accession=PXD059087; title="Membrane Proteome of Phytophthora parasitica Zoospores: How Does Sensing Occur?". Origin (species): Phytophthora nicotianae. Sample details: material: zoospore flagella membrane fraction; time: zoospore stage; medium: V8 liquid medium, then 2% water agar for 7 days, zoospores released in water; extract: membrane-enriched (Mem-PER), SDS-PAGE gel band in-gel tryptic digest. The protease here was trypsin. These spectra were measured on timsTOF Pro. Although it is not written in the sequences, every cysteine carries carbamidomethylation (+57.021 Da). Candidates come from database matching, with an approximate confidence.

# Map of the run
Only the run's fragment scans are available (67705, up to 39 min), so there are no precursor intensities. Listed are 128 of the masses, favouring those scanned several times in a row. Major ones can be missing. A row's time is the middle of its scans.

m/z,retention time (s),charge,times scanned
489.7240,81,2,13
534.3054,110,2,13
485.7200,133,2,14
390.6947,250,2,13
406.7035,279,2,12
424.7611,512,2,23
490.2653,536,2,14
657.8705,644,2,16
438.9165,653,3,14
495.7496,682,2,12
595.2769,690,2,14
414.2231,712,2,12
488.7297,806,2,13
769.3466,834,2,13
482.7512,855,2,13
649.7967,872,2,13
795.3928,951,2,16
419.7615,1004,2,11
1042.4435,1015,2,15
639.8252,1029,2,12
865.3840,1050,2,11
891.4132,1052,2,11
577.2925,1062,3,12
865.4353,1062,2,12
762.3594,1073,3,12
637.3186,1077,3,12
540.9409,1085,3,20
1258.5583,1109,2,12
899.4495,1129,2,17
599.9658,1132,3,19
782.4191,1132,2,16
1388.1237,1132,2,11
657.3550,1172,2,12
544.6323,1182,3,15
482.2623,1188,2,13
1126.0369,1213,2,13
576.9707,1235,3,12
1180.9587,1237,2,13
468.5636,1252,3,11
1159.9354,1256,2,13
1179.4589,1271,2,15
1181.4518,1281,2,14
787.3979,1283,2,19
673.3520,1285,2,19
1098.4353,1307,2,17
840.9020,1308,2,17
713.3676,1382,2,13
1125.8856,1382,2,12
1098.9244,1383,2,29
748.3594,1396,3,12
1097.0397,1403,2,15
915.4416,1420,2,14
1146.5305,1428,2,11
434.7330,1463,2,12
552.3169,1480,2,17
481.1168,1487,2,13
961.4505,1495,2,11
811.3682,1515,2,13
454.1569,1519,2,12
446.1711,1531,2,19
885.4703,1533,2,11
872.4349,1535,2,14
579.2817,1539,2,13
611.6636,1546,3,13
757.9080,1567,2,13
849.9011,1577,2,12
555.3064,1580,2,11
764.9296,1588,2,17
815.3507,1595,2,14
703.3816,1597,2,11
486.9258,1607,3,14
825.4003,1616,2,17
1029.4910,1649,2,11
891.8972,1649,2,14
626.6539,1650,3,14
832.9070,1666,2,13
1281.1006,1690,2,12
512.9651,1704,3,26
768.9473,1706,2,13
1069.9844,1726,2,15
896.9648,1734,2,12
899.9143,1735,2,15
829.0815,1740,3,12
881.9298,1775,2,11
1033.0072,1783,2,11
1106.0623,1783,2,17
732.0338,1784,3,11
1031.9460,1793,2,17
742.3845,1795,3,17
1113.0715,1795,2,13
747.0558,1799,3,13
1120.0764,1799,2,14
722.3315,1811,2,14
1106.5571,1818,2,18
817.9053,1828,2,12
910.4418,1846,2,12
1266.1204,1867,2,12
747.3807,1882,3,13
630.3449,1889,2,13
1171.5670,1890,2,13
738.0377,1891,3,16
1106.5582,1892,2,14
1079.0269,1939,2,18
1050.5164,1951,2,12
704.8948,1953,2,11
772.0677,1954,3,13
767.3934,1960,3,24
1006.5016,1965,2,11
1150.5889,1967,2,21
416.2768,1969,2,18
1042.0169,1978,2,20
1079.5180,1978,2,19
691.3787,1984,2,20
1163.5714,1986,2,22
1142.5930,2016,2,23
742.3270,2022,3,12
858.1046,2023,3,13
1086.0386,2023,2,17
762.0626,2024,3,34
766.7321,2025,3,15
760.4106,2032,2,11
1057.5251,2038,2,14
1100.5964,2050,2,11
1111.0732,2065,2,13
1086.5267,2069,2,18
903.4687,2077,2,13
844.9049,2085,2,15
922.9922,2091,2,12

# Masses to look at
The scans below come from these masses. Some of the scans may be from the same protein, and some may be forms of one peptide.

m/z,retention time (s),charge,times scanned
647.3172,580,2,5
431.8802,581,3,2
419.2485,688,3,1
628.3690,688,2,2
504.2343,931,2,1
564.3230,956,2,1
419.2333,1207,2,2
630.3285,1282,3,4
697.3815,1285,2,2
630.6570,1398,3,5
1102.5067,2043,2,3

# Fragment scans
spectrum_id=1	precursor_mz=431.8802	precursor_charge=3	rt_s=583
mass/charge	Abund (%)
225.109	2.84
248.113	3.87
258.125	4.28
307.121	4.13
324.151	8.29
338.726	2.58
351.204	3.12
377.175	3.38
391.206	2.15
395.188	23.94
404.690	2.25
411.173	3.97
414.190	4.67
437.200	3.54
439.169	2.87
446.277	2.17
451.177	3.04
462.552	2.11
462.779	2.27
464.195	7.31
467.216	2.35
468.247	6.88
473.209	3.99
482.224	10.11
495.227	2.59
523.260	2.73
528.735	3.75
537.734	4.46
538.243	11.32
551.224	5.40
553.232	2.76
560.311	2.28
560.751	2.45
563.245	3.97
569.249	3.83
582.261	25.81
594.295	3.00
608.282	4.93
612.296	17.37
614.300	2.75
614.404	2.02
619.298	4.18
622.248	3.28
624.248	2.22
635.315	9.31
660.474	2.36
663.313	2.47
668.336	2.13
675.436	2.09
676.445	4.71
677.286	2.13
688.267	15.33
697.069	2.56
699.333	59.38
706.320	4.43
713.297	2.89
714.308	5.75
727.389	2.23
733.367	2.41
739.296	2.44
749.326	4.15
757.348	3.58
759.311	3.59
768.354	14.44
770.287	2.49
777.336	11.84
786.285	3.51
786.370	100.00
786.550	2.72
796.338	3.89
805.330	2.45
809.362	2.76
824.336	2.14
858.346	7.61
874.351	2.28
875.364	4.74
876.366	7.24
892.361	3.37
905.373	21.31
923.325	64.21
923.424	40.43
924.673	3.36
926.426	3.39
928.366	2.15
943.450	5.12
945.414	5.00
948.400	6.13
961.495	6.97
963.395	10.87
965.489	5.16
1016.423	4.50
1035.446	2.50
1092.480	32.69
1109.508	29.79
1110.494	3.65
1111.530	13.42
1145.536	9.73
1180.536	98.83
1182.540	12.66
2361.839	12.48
Peaks accounted for:
468.247 → y4+
612.296 → y6+ +GS
699.333 → y7+ +S
786.370 → y8+ +S
923.424 → y9+ +H
1109.508 → y10+ +W
1180.536 → y11+ +A
495.227 → b9++
538.243 → y5-NH3+
594.295 → y6-H2O+
768.354 → y8-H2O+
1092.480 → y10-NH3+
582.261 → y11-NH3++
404.690 → b8-H2O++
258.125 → int. AW
ID: LAWHSSGSYSAK
Confidence: 0.99

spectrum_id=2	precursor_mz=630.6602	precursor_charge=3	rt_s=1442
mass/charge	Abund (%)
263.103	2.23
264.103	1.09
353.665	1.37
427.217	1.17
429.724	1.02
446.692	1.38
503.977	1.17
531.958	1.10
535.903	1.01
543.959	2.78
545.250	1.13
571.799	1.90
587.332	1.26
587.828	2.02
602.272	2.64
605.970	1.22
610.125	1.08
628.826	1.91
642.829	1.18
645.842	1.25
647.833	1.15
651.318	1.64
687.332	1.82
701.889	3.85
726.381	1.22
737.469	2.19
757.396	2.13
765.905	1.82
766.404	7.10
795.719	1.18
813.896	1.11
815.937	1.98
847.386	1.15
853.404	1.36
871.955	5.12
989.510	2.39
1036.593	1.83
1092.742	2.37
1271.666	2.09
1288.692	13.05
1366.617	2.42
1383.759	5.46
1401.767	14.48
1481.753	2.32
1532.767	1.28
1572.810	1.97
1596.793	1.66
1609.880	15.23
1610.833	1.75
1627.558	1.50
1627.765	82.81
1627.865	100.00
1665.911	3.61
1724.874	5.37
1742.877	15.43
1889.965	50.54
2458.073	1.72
Peaks accounted for:
737.469 → y7+
1036.593 → y11+
587.332 → y12++ +H
1288.692 → y13+ +N(+0.98)
1401.767 → y14+ +I
765.905 → y15++ +E
1627.865 → y16+ +P
1742.877 → y17+ +D
871.955 → y17++
263.103 → b2+ +FD
602.272 → b5+ +PEI
1271.666 → y13-NH3+
757.396 → y15-NH3++
1610.833 → y16-NH3+
1724.874 → y17-H2O+
1627.765 → b16-NH3+
813.896 → b16-H2O++
1889.965 → prec+
ID: FDPEIN(+0.98)HGGNAGLHLAVK
Confidence: 0.90

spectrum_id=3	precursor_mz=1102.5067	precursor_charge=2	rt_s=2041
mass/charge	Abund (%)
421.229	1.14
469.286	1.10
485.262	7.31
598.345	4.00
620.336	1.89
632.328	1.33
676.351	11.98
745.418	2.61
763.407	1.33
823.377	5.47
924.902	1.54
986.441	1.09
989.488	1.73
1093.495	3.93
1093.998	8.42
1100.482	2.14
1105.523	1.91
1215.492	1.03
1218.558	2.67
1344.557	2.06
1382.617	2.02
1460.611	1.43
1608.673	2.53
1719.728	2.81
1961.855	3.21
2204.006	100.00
Peaks accounted for:
421.229 → y3+ +M(+15.99)VR
676.351 → y6+ +GPT
823.377 → y7+ +M(+15.99)
986.441 → y8+ +Y
1100.482 → y9+ +N
1215.492 → y10+ +D
1344.557 → y11+ +E
1719.728 → y14+ +IFD
924.902 → y15++ +E
1961.855 → y16+ +I
485.262 → b4+
598.345 → b5+ +I
745.418 → b6+ +F
989.488 → b8+ +DE
1218.558 → b10+ +DN
1093.495 → prec-H2O++
1093.998 → prec-NH3++
ID: EIIEIFDEDNYM(+15.99)GPTM(+15.99)VR
Confidence: 0.99

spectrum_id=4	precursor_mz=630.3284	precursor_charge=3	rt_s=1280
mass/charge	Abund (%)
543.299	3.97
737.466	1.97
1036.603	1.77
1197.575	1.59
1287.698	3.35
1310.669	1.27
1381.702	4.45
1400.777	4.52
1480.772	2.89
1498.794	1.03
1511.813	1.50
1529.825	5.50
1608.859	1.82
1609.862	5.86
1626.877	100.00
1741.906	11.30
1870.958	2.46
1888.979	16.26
Against scan 2, the neutral mass is about 1.00 Da lighter. Recurring here: scan 2's y7+ and y11+. Moved by the same mass: scan 2's y13+ to 1287.698, y14+ to 1400.777, y16+ to 1626.877, y17+ to 1741.906.
Peaks accounted for:
737.466 → y7+
1036.603 → y11+
1287.698 → y13+ +NH
1400.777 → y14+ +I
1529.825 → y15+ +E
1626.877 → y16+ +P
1741.906 → y17+ +D
1511.813 → y15-H2O+
1608.859 → y16-H2O+
1609.862 → y16-NH3+
1888.979 → prec+
ID: FDPEINHGGNAGLHLAVK
Confidence: 0.90

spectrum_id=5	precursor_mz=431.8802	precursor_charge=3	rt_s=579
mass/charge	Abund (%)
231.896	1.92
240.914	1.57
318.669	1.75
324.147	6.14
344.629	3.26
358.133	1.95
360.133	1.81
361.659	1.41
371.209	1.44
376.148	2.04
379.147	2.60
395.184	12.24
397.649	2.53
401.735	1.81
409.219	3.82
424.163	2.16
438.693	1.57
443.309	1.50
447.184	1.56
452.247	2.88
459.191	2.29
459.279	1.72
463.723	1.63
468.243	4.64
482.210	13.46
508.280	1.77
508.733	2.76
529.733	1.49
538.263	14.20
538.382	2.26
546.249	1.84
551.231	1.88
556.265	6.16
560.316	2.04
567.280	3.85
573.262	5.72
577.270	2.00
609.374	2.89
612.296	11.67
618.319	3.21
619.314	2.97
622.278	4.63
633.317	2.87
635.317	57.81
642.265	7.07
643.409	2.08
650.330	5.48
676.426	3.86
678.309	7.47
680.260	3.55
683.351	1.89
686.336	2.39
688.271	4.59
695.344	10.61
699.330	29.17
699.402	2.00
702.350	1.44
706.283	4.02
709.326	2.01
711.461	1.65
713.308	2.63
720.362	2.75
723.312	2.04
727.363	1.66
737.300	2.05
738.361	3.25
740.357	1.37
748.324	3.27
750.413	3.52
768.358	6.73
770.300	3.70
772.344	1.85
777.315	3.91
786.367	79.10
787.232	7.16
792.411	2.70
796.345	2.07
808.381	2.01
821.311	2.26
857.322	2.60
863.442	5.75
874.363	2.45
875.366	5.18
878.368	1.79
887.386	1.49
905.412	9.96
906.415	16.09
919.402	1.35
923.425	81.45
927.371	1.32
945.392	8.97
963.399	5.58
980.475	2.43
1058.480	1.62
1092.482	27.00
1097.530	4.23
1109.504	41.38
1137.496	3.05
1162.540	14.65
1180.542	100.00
The same precursor as scan 1 and at about the same time. The peaks in common include scan 1's y4+, y6+, y7+, y8+, y9+, y10+ and y11+.
Peaks accounted for:
468.243 → y4+
612.296 → y6+ +GS
699.330 → y7+ +S
786.367 → y8+ +S
923.425 → y9+ +H
1109.504 → y10+ +W
1180.542 → y11+ +A
371.209 → b3+ +LAW
768.358 → y8-H2O+
905.412 → y9-H2O+
1092.482 → y10-NH3+
546.249 → y10-H2O++
1162.540 → y11-H2O+
808.381 → b8-H2O+
1058.480 → b10-H2O+
324.147 → int. WH
395.184 → int. AWH
ID: LAWHSSGSYSAK
Confidence: 0.99

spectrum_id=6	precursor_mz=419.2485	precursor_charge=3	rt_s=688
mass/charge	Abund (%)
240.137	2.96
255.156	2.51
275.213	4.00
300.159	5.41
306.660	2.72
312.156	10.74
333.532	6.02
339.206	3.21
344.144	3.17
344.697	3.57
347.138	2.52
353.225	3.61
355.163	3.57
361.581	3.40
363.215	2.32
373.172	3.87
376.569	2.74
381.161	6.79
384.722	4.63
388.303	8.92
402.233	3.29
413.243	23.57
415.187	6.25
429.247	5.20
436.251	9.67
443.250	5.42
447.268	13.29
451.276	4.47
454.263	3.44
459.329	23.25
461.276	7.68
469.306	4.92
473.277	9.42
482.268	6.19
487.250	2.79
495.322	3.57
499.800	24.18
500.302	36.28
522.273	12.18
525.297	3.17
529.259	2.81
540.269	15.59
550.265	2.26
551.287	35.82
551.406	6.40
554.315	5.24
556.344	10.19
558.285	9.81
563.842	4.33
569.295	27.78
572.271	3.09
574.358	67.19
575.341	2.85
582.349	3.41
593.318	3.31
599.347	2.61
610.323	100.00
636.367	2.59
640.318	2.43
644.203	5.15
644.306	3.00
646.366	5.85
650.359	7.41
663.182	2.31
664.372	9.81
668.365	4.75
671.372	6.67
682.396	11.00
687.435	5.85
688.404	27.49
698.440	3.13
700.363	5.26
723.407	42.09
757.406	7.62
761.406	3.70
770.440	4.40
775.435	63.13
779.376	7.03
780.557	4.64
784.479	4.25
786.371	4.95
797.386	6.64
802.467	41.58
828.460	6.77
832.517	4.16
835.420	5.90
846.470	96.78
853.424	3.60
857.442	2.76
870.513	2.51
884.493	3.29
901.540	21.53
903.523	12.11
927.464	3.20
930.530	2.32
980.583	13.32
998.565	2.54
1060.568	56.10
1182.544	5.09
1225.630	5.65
Peaks accounted for:
275.213 → y2+ +KK
459.329 → y4+ +AI
574.358 → y5+ +D
687.435 → y6+ +L
802.467 → y7+ +D
901.540 → y8+ +V
451.276 → y8++
499.800 → y9++ +P
563.842 → y10++ +K
454.263 → b4+
569.295 → b5+ +D
556.344 → y5-H2O+
884.493 → y8-NH3+
980.583 → y9-H2O+
240.137 → b2-H2O+
436.251 → b4-H2O+
551.287 → b5-H2O+
664.372 → b6-H2O+
482.268 → b9-H2O++
413.243 → prec-H2O+++
300.159 → int. LDA
312.156 → int. PVD
344.144 → int. DLD
415.187 → int. DLDA
540.269 → int. PVDLD
ID: EKPVDLDAIKK
Confidence: 0.99

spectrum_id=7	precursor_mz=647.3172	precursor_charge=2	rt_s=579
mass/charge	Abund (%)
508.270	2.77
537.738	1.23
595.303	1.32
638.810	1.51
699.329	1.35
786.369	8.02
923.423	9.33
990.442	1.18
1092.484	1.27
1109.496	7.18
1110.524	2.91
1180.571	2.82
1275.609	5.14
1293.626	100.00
Same neutral mass as scan 1, at another charge and at about the same time. Recurring here: that scan's y7+, y8+, y9+ and y10+.
Peaks accounted for:
699.329 → y7+
786.369 → y8+ +S
923.423 → y9+ +H
1109.496 → y10+ +W
508.270 → b4+
595.303 → b5+ +S
1092.484 → y10-NH3+
638.810 → prec-NH3++
1293.626 → prec+
ID: LAWHSSGSYSAK
Confidence: 0.90

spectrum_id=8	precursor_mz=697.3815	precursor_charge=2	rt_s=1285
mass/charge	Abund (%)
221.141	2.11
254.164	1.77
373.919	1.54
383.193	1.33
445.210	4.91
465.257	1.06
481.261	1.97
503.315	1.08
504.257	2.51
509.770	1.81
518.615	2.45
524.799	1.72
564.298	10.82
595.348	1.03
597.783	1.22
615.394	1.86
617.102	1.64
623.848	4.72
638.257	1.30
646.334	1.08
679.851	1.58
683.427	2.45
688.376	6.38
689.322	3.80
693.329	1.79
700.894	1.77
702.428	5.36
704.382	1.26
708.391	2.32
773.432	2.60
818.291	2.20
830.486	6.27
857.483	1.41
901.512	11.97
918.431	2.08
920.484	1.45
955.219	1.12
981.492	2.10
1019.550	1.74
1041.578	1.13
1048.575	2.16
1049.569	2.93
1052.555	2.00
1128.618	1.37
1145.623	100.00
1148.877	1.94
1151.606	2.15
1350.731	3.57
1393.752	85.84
Peaks accounted for:
830.486 → y7+
901.512 → y8+ +A
1048.575 → y9+ +F
524.799 → y9++
1145.623 → y10+ +P
623.848 → y11++ +T
693.329 → b6+
1049.569 → b9+ +SIR
683.427 → y6-H2O+
1128.618 → y10-NH3+
688.376 → prec-H2O++
1393.752 → prec+
254.164 → int. RP
445.210 → int. PFAE
ID: FTPFAESIRPTK
Confidence: 0.99

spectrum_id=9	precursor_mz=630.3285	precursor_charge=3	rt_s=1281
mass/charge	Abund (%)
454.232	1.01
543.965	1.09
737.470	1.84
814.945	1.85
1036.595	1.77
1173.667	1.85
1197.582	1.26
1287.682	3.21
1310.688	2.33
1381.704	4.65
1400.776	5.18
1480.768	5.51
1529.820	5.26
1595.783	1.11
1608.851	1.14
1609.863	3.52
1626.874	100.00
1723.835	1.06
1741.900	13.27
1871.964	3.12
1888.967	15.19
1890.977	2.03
Same precursor as scan 4 and at about the same time. Recurring here: that scan's y7+, y11+, y13+, y14+, y15+, y16+ and y17+.
Peaks accounted for:
737.470 → y7+
1036.595 → y11+
1287.682 → y13+ +NH
1400.776 → y14+ +I
1529.820 → y15+ +E
1626.874 → y16+ +P
1741.900 → y17+ +D
1608.851 → y16-H2O+
1609.863 → y16-NH3+
1888.967 → prec+
454.232 → int. PEIN
ID: FDPEINHGGNAGLHLAVK
Confidence: 0.90

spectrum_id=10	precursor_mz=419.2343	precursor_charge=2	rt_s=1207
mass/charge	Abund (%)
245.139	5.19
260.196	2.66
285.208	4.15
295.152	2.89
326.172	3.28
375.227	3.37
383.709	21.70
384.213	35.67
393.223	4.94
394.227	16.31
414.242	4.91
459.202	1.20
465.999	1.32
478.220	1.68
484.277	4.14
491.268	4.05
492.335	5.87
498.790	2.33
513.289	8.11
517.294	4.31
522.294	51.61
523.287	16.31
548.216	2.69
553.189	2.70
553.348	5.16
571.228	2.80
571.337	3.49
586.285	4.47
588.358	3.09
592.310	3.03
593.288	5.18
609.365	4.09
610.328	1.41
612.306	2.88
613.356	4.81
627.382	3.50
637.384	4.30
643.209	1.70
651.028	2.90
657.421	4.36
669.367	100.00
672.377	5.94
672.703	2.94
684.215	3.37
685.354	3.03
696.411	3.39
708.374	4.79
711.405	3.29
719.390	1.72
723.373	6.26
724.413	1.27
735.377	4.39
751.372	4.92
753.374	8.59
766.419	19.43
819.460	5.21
Peaks accounted for:
375.227 → y3+ +VEK
522.294 → y4+ +F
669.367 → y5+ +F
766.419 → y6+ +P
383.709 → y6++
491.268 → int. PFFV
ID: APFFVEK
Confidence: 0.35

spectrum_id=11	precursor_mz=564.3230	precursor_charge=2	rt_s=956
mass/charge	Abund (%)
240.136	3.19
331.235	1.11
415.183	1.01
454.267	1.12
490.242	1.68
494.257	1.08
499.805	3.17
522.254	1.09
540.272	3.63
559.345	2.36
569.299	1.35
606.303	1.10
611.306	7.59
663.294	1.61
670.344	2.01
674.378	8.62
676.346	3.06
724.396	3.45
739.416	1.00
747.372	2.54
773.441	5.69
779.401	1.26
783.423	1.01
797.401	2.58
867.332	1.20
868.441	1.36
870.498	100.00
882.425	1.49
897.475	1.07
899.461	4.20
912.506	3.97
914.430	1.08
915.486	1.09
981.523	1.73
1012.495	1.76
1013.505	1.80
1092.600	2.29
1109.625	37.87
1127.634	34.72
Relative to scan 6, this peptide measures about 128.09 Da lighter. The peaks in common include that scan's b4+ and b5+. Shifted by that mass, divided by the ion's charge: that scan's y4+ to 331.235 (y3+ here), y6+ to 559.345 (y5+ here), y7+ to 674.378 (y6+ here), y8+ to 773.441 (y7+ here), y10++ to 499.805 (y9++ here).
Peaks accounted for:
331.235 → y3+ +AIK
559.345 → y5+ +LD
674.378 → y6+ +D
773.441 → y7+ +V
870.498 → y8+ +P
499.805 → y9++ +K
454.267 → b4+
569.299 → b5+ +D
797.401 → b7+ +LD
868.441 → b8+ +A
981.523 → b9+ +I
240.136 → b2-H2O+
779.401 → b7-H2O+
1127.634 → prec+
415.183 → int. DLDA
611.306 → int. PVDLDA
ID: EKPVDLDAIK
Confidence: 0.99

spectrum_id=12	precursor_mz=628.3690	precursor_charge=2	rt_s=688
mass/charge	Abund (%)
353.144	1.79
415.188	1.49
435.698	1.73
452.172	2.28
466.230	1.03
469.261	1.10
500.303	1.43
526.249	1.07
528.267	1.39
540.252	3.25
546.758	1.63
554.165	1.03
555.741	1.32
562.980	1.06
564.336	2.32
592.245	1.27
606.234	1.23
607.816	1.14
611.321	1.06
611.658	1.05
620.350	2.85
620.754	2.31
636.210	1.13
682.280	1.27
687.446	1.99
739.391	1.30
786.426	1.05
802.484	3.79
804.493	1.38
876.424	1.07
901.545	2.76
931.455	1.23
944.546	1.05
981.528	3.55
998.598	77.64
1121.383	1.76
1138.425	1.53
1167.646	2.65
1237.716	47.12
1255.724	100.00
Compared with scan 11, this peptide measures about 128.09 Da heavier. Shared peaks include that scan's b9+. Shifted by that mass: scan 11's y5+ to 687.446 (y6+ here), y7+ to 901.545 (y8+ here), y8+ to 998.598 (y9+ here).
Peaks accounted for:
687.446 → y6+
901.545 → y8+ +VD
998.598 → y9+ +P
981.528 → b9+
1255.724 → prec+
ID: EKPVDLDAIKK
Confidence: 0.90

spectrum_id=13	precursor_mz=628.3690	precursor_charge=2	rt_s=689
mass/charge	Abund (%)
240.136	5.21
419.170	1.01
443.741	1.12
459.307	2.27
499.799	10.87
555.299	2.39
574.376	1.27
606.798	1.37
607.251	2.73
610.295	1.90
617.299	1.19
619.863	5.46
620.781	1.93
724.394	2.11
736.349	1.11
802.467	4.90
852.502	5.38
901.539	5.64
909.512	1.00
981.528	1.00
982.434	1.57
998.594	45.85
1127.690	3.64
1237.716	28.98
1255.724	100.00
The same precursor as scan 12 and at about the same time. Recurring here: scan 12's b9+, y8+ and y9+.
Peaks accounted for:
802.467 → y7+
901.539 → y8+ +V
998.594 → y9+ +P
499.799 → y9++
981.528 → b9+
240.136 → b2-H2O+
1255.724 → prec+
ID: EKPVDLDAIKK
Confidence: 0.90

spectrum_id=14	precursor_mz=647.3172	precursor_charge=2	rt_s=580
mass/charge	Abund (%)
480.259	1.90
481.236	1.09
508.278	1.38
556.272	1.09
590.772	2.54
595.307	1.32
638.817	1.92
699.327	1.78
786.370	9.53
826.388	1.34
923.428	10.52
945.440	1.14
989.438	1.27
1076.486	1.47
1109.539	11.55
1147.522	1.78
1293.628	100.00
The same precursor as scan 7 and at about the same time. The peaks in common include scan 7's b5+, y7+, y8+ and y9+.
Peaks accounted for:
699.327 → y7+
786.370 → y8+ +S
923.428 → y9+ +H
590.772 → y11++ +AW
595.307 → b5+
826.388 → b8+ +SGS
989.438 → b9+ +Y
1076.486 → b10+ +S
1147.522 → b11+ +A
1293.628 → prec+
ID: LAWHSSGSYSAK
Confidence: 0.99

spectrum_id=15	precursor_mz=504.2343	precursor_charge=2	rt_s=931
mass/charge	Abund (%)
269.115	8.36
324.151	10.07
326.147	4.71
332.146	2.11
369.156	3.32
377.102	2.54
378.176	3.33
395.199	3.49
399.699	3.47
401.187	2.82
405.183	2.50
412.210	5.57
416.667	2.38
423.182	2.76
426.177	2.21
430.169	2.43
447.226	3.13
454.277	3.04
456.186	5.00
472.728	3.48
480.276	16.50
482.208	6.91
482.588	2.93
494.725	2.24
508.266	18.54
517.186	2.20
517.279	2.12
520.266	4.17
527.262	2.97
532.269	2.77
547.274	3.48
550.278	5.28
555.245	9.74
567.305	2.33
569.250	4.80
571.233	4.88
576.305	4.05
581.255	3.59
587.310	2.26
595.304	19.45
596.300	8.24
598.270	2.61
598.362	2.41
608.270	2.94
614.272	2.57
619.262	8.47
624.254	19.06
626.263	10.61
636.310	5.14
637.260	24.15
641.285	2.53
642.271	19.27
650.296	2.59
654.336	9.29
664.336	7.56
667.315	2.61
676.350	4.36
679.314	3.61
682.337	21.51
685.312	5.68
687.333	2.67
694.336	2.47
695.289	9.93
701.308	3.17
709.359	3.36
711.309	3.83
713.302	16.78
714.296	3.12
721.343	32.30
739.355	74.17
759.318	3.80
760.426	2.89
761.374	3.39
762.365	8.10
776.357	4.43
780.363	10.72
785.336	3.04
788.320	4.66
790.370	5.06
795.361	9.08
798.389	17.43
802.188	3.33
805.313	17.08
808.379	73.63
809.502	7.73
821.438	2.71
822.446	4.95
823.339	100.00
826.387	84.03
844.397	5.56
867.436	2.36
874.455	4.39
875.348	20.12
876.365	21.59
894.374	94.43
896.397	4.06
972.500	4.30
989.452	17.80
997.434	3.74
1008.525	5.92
Relative to scan 1, this peptide measures about 286.16 Da lighter. Shifted by that mass: scan 1's y9+ to 637.260 (y6+ here), y10+ to 823.339 (y7+ here), y11+ to 894.374 (y8+ here).
Peaks accounted for:
269.115 → y2+ +SY
637.260 → y6+
823.339 → y7+ +W
894.374 → y8+ +A
508.266 → b4+
595.304 → b5+ +S
682.337 → b6+ +S
739.355 → b7+ +G
826.387 → b8+ +S
876.365 → y8-H2O+
721.343 → b7-H2O+
808.379 → b8-H2O+
480.276 → a4+
567.305 → a5+
654.336 → a6+
798.389 → a8+
369.156 → int. HSSG
ID: LAWHSSGSY
Confidence: 0.99

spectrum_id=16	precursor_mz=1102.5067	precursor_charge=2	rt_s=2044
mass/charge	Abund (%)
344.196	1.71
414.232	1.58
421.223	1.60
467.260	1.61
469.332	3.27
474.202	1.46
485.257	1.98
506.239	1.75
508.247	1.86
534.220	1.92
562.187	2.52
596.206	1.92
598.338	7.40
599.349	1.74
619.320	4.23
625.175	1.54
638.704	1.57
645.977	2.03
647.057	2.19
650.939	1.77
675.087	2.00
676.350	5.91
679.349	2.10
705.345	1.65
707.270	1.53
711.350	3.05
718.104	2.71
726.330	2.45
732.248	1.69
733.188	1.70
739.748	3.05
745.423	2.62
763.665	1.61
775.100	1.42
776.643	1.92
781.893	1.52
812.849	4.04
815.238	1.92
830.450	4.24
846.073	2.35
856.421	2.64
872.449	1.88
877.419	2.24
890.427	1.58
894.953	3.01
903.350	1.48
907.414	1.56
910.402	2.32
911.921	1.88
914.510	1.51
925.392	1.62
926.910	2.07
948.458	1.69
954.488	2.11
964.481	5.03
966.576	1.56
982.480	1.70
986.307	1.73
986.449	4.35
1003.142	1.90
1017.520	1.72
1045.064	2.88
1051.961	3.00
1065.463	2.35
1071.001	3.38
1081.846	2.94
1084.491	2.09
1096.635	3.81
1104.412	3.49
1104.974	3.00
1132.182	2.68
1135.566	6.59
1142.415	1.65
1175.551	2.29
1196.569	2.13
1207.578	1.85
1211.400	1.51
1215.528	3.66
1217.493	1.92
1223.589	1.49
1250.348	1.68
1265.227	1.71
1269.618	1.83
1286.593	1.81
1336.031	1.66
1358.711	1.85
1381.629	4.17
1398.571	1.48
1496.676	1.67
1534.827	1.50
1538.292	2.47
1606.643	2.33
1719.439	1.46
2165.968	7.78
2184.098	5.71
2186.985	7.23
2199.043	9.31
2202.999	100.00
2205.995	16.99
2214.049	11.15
Same precursor as scan 3 and at about the same time. The peaks in common include scan 3's b4+, b5+, b6+, y3+, y6+ and y8+.
Peaks accounted for:
421.223 → y3+ +M(+15.99)VR
619.320 → y5+ +PT
676.350 → y6+ +G
986.449 → y8+ +YM(+15.99)
1215.528 → y10+ +DN
1606.643 → y13+ +FDE
485.257 → b4+
598.338 → b5+ +I
745.423 → b6+ +F
1381.629 → b11+
ID: EIIEIFDEDNYM(+15.99)GPTM(+15.99)VR
Confidence: 0.90

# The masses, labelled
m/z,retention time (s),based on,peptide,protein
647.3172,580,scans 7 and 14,LAWHSSGSYSAK,"Cytochrome c peroxidase, mitochondrial (W2JJN3)"
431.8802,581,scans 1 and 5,LAWHSSGSYSAK,"Cytochrome c peroxidase, mitochondrial (W2JJN3)"
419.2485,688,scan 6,EKPVDLDAIKK,"Cytochrome c peroxidase, mitochondrial (W2JJN3)"
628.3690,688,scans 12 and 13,EKPVDLDAIKK,"Cytochrome c peroxidase, mitochondrial (W2JJN3)"
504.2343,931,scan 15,LAWHSSGSY,"Cytochrome c peroxidase, mitochondrial (W2JJN3)"
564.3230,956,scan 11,EKPVDLDAIK,"Cytochrome c peroxidase, mitochondrial (W2JJN3)"
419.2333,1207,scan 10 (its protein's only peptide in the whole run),APFFVEK (only a guess),"Phosducin protein 3 (A0A0W8CIW2), if the peptide is right (rests on one peptide)"
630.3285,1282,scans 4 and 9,FDPEINHGGNAGLHLAVK,"Cytochrome c peroxidase, mitochondrial (W2JJN3)"
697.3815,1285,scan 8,FTPFAESIRPTK,PI31 proteasome regulator N-terminal domain-containing protein (A0A0W8DW26)
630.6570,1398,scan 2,FDPEIN(+0.98)HGGNAGLHLAVK,"Cytochrome c peroxidase, mitochondrial (W2JJN3)"
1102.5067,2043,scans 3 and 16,EIIEIFDEDNYM(+15.99)GPTM(+15.99)VR,"Cytochrome c peroxidase, mitochondrial (W2JJN3)"

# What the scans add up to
- Scans 1, 2, 3, 4, 5, 6, 7, 9, 11, 12, 13, 14, 15 and 16: 6 peptides of Cytochrome c peroxidase, mitochondrial (L914_04107, W2JJN3). These scans cover residues 61-101 and 114-131 of its 337 residues.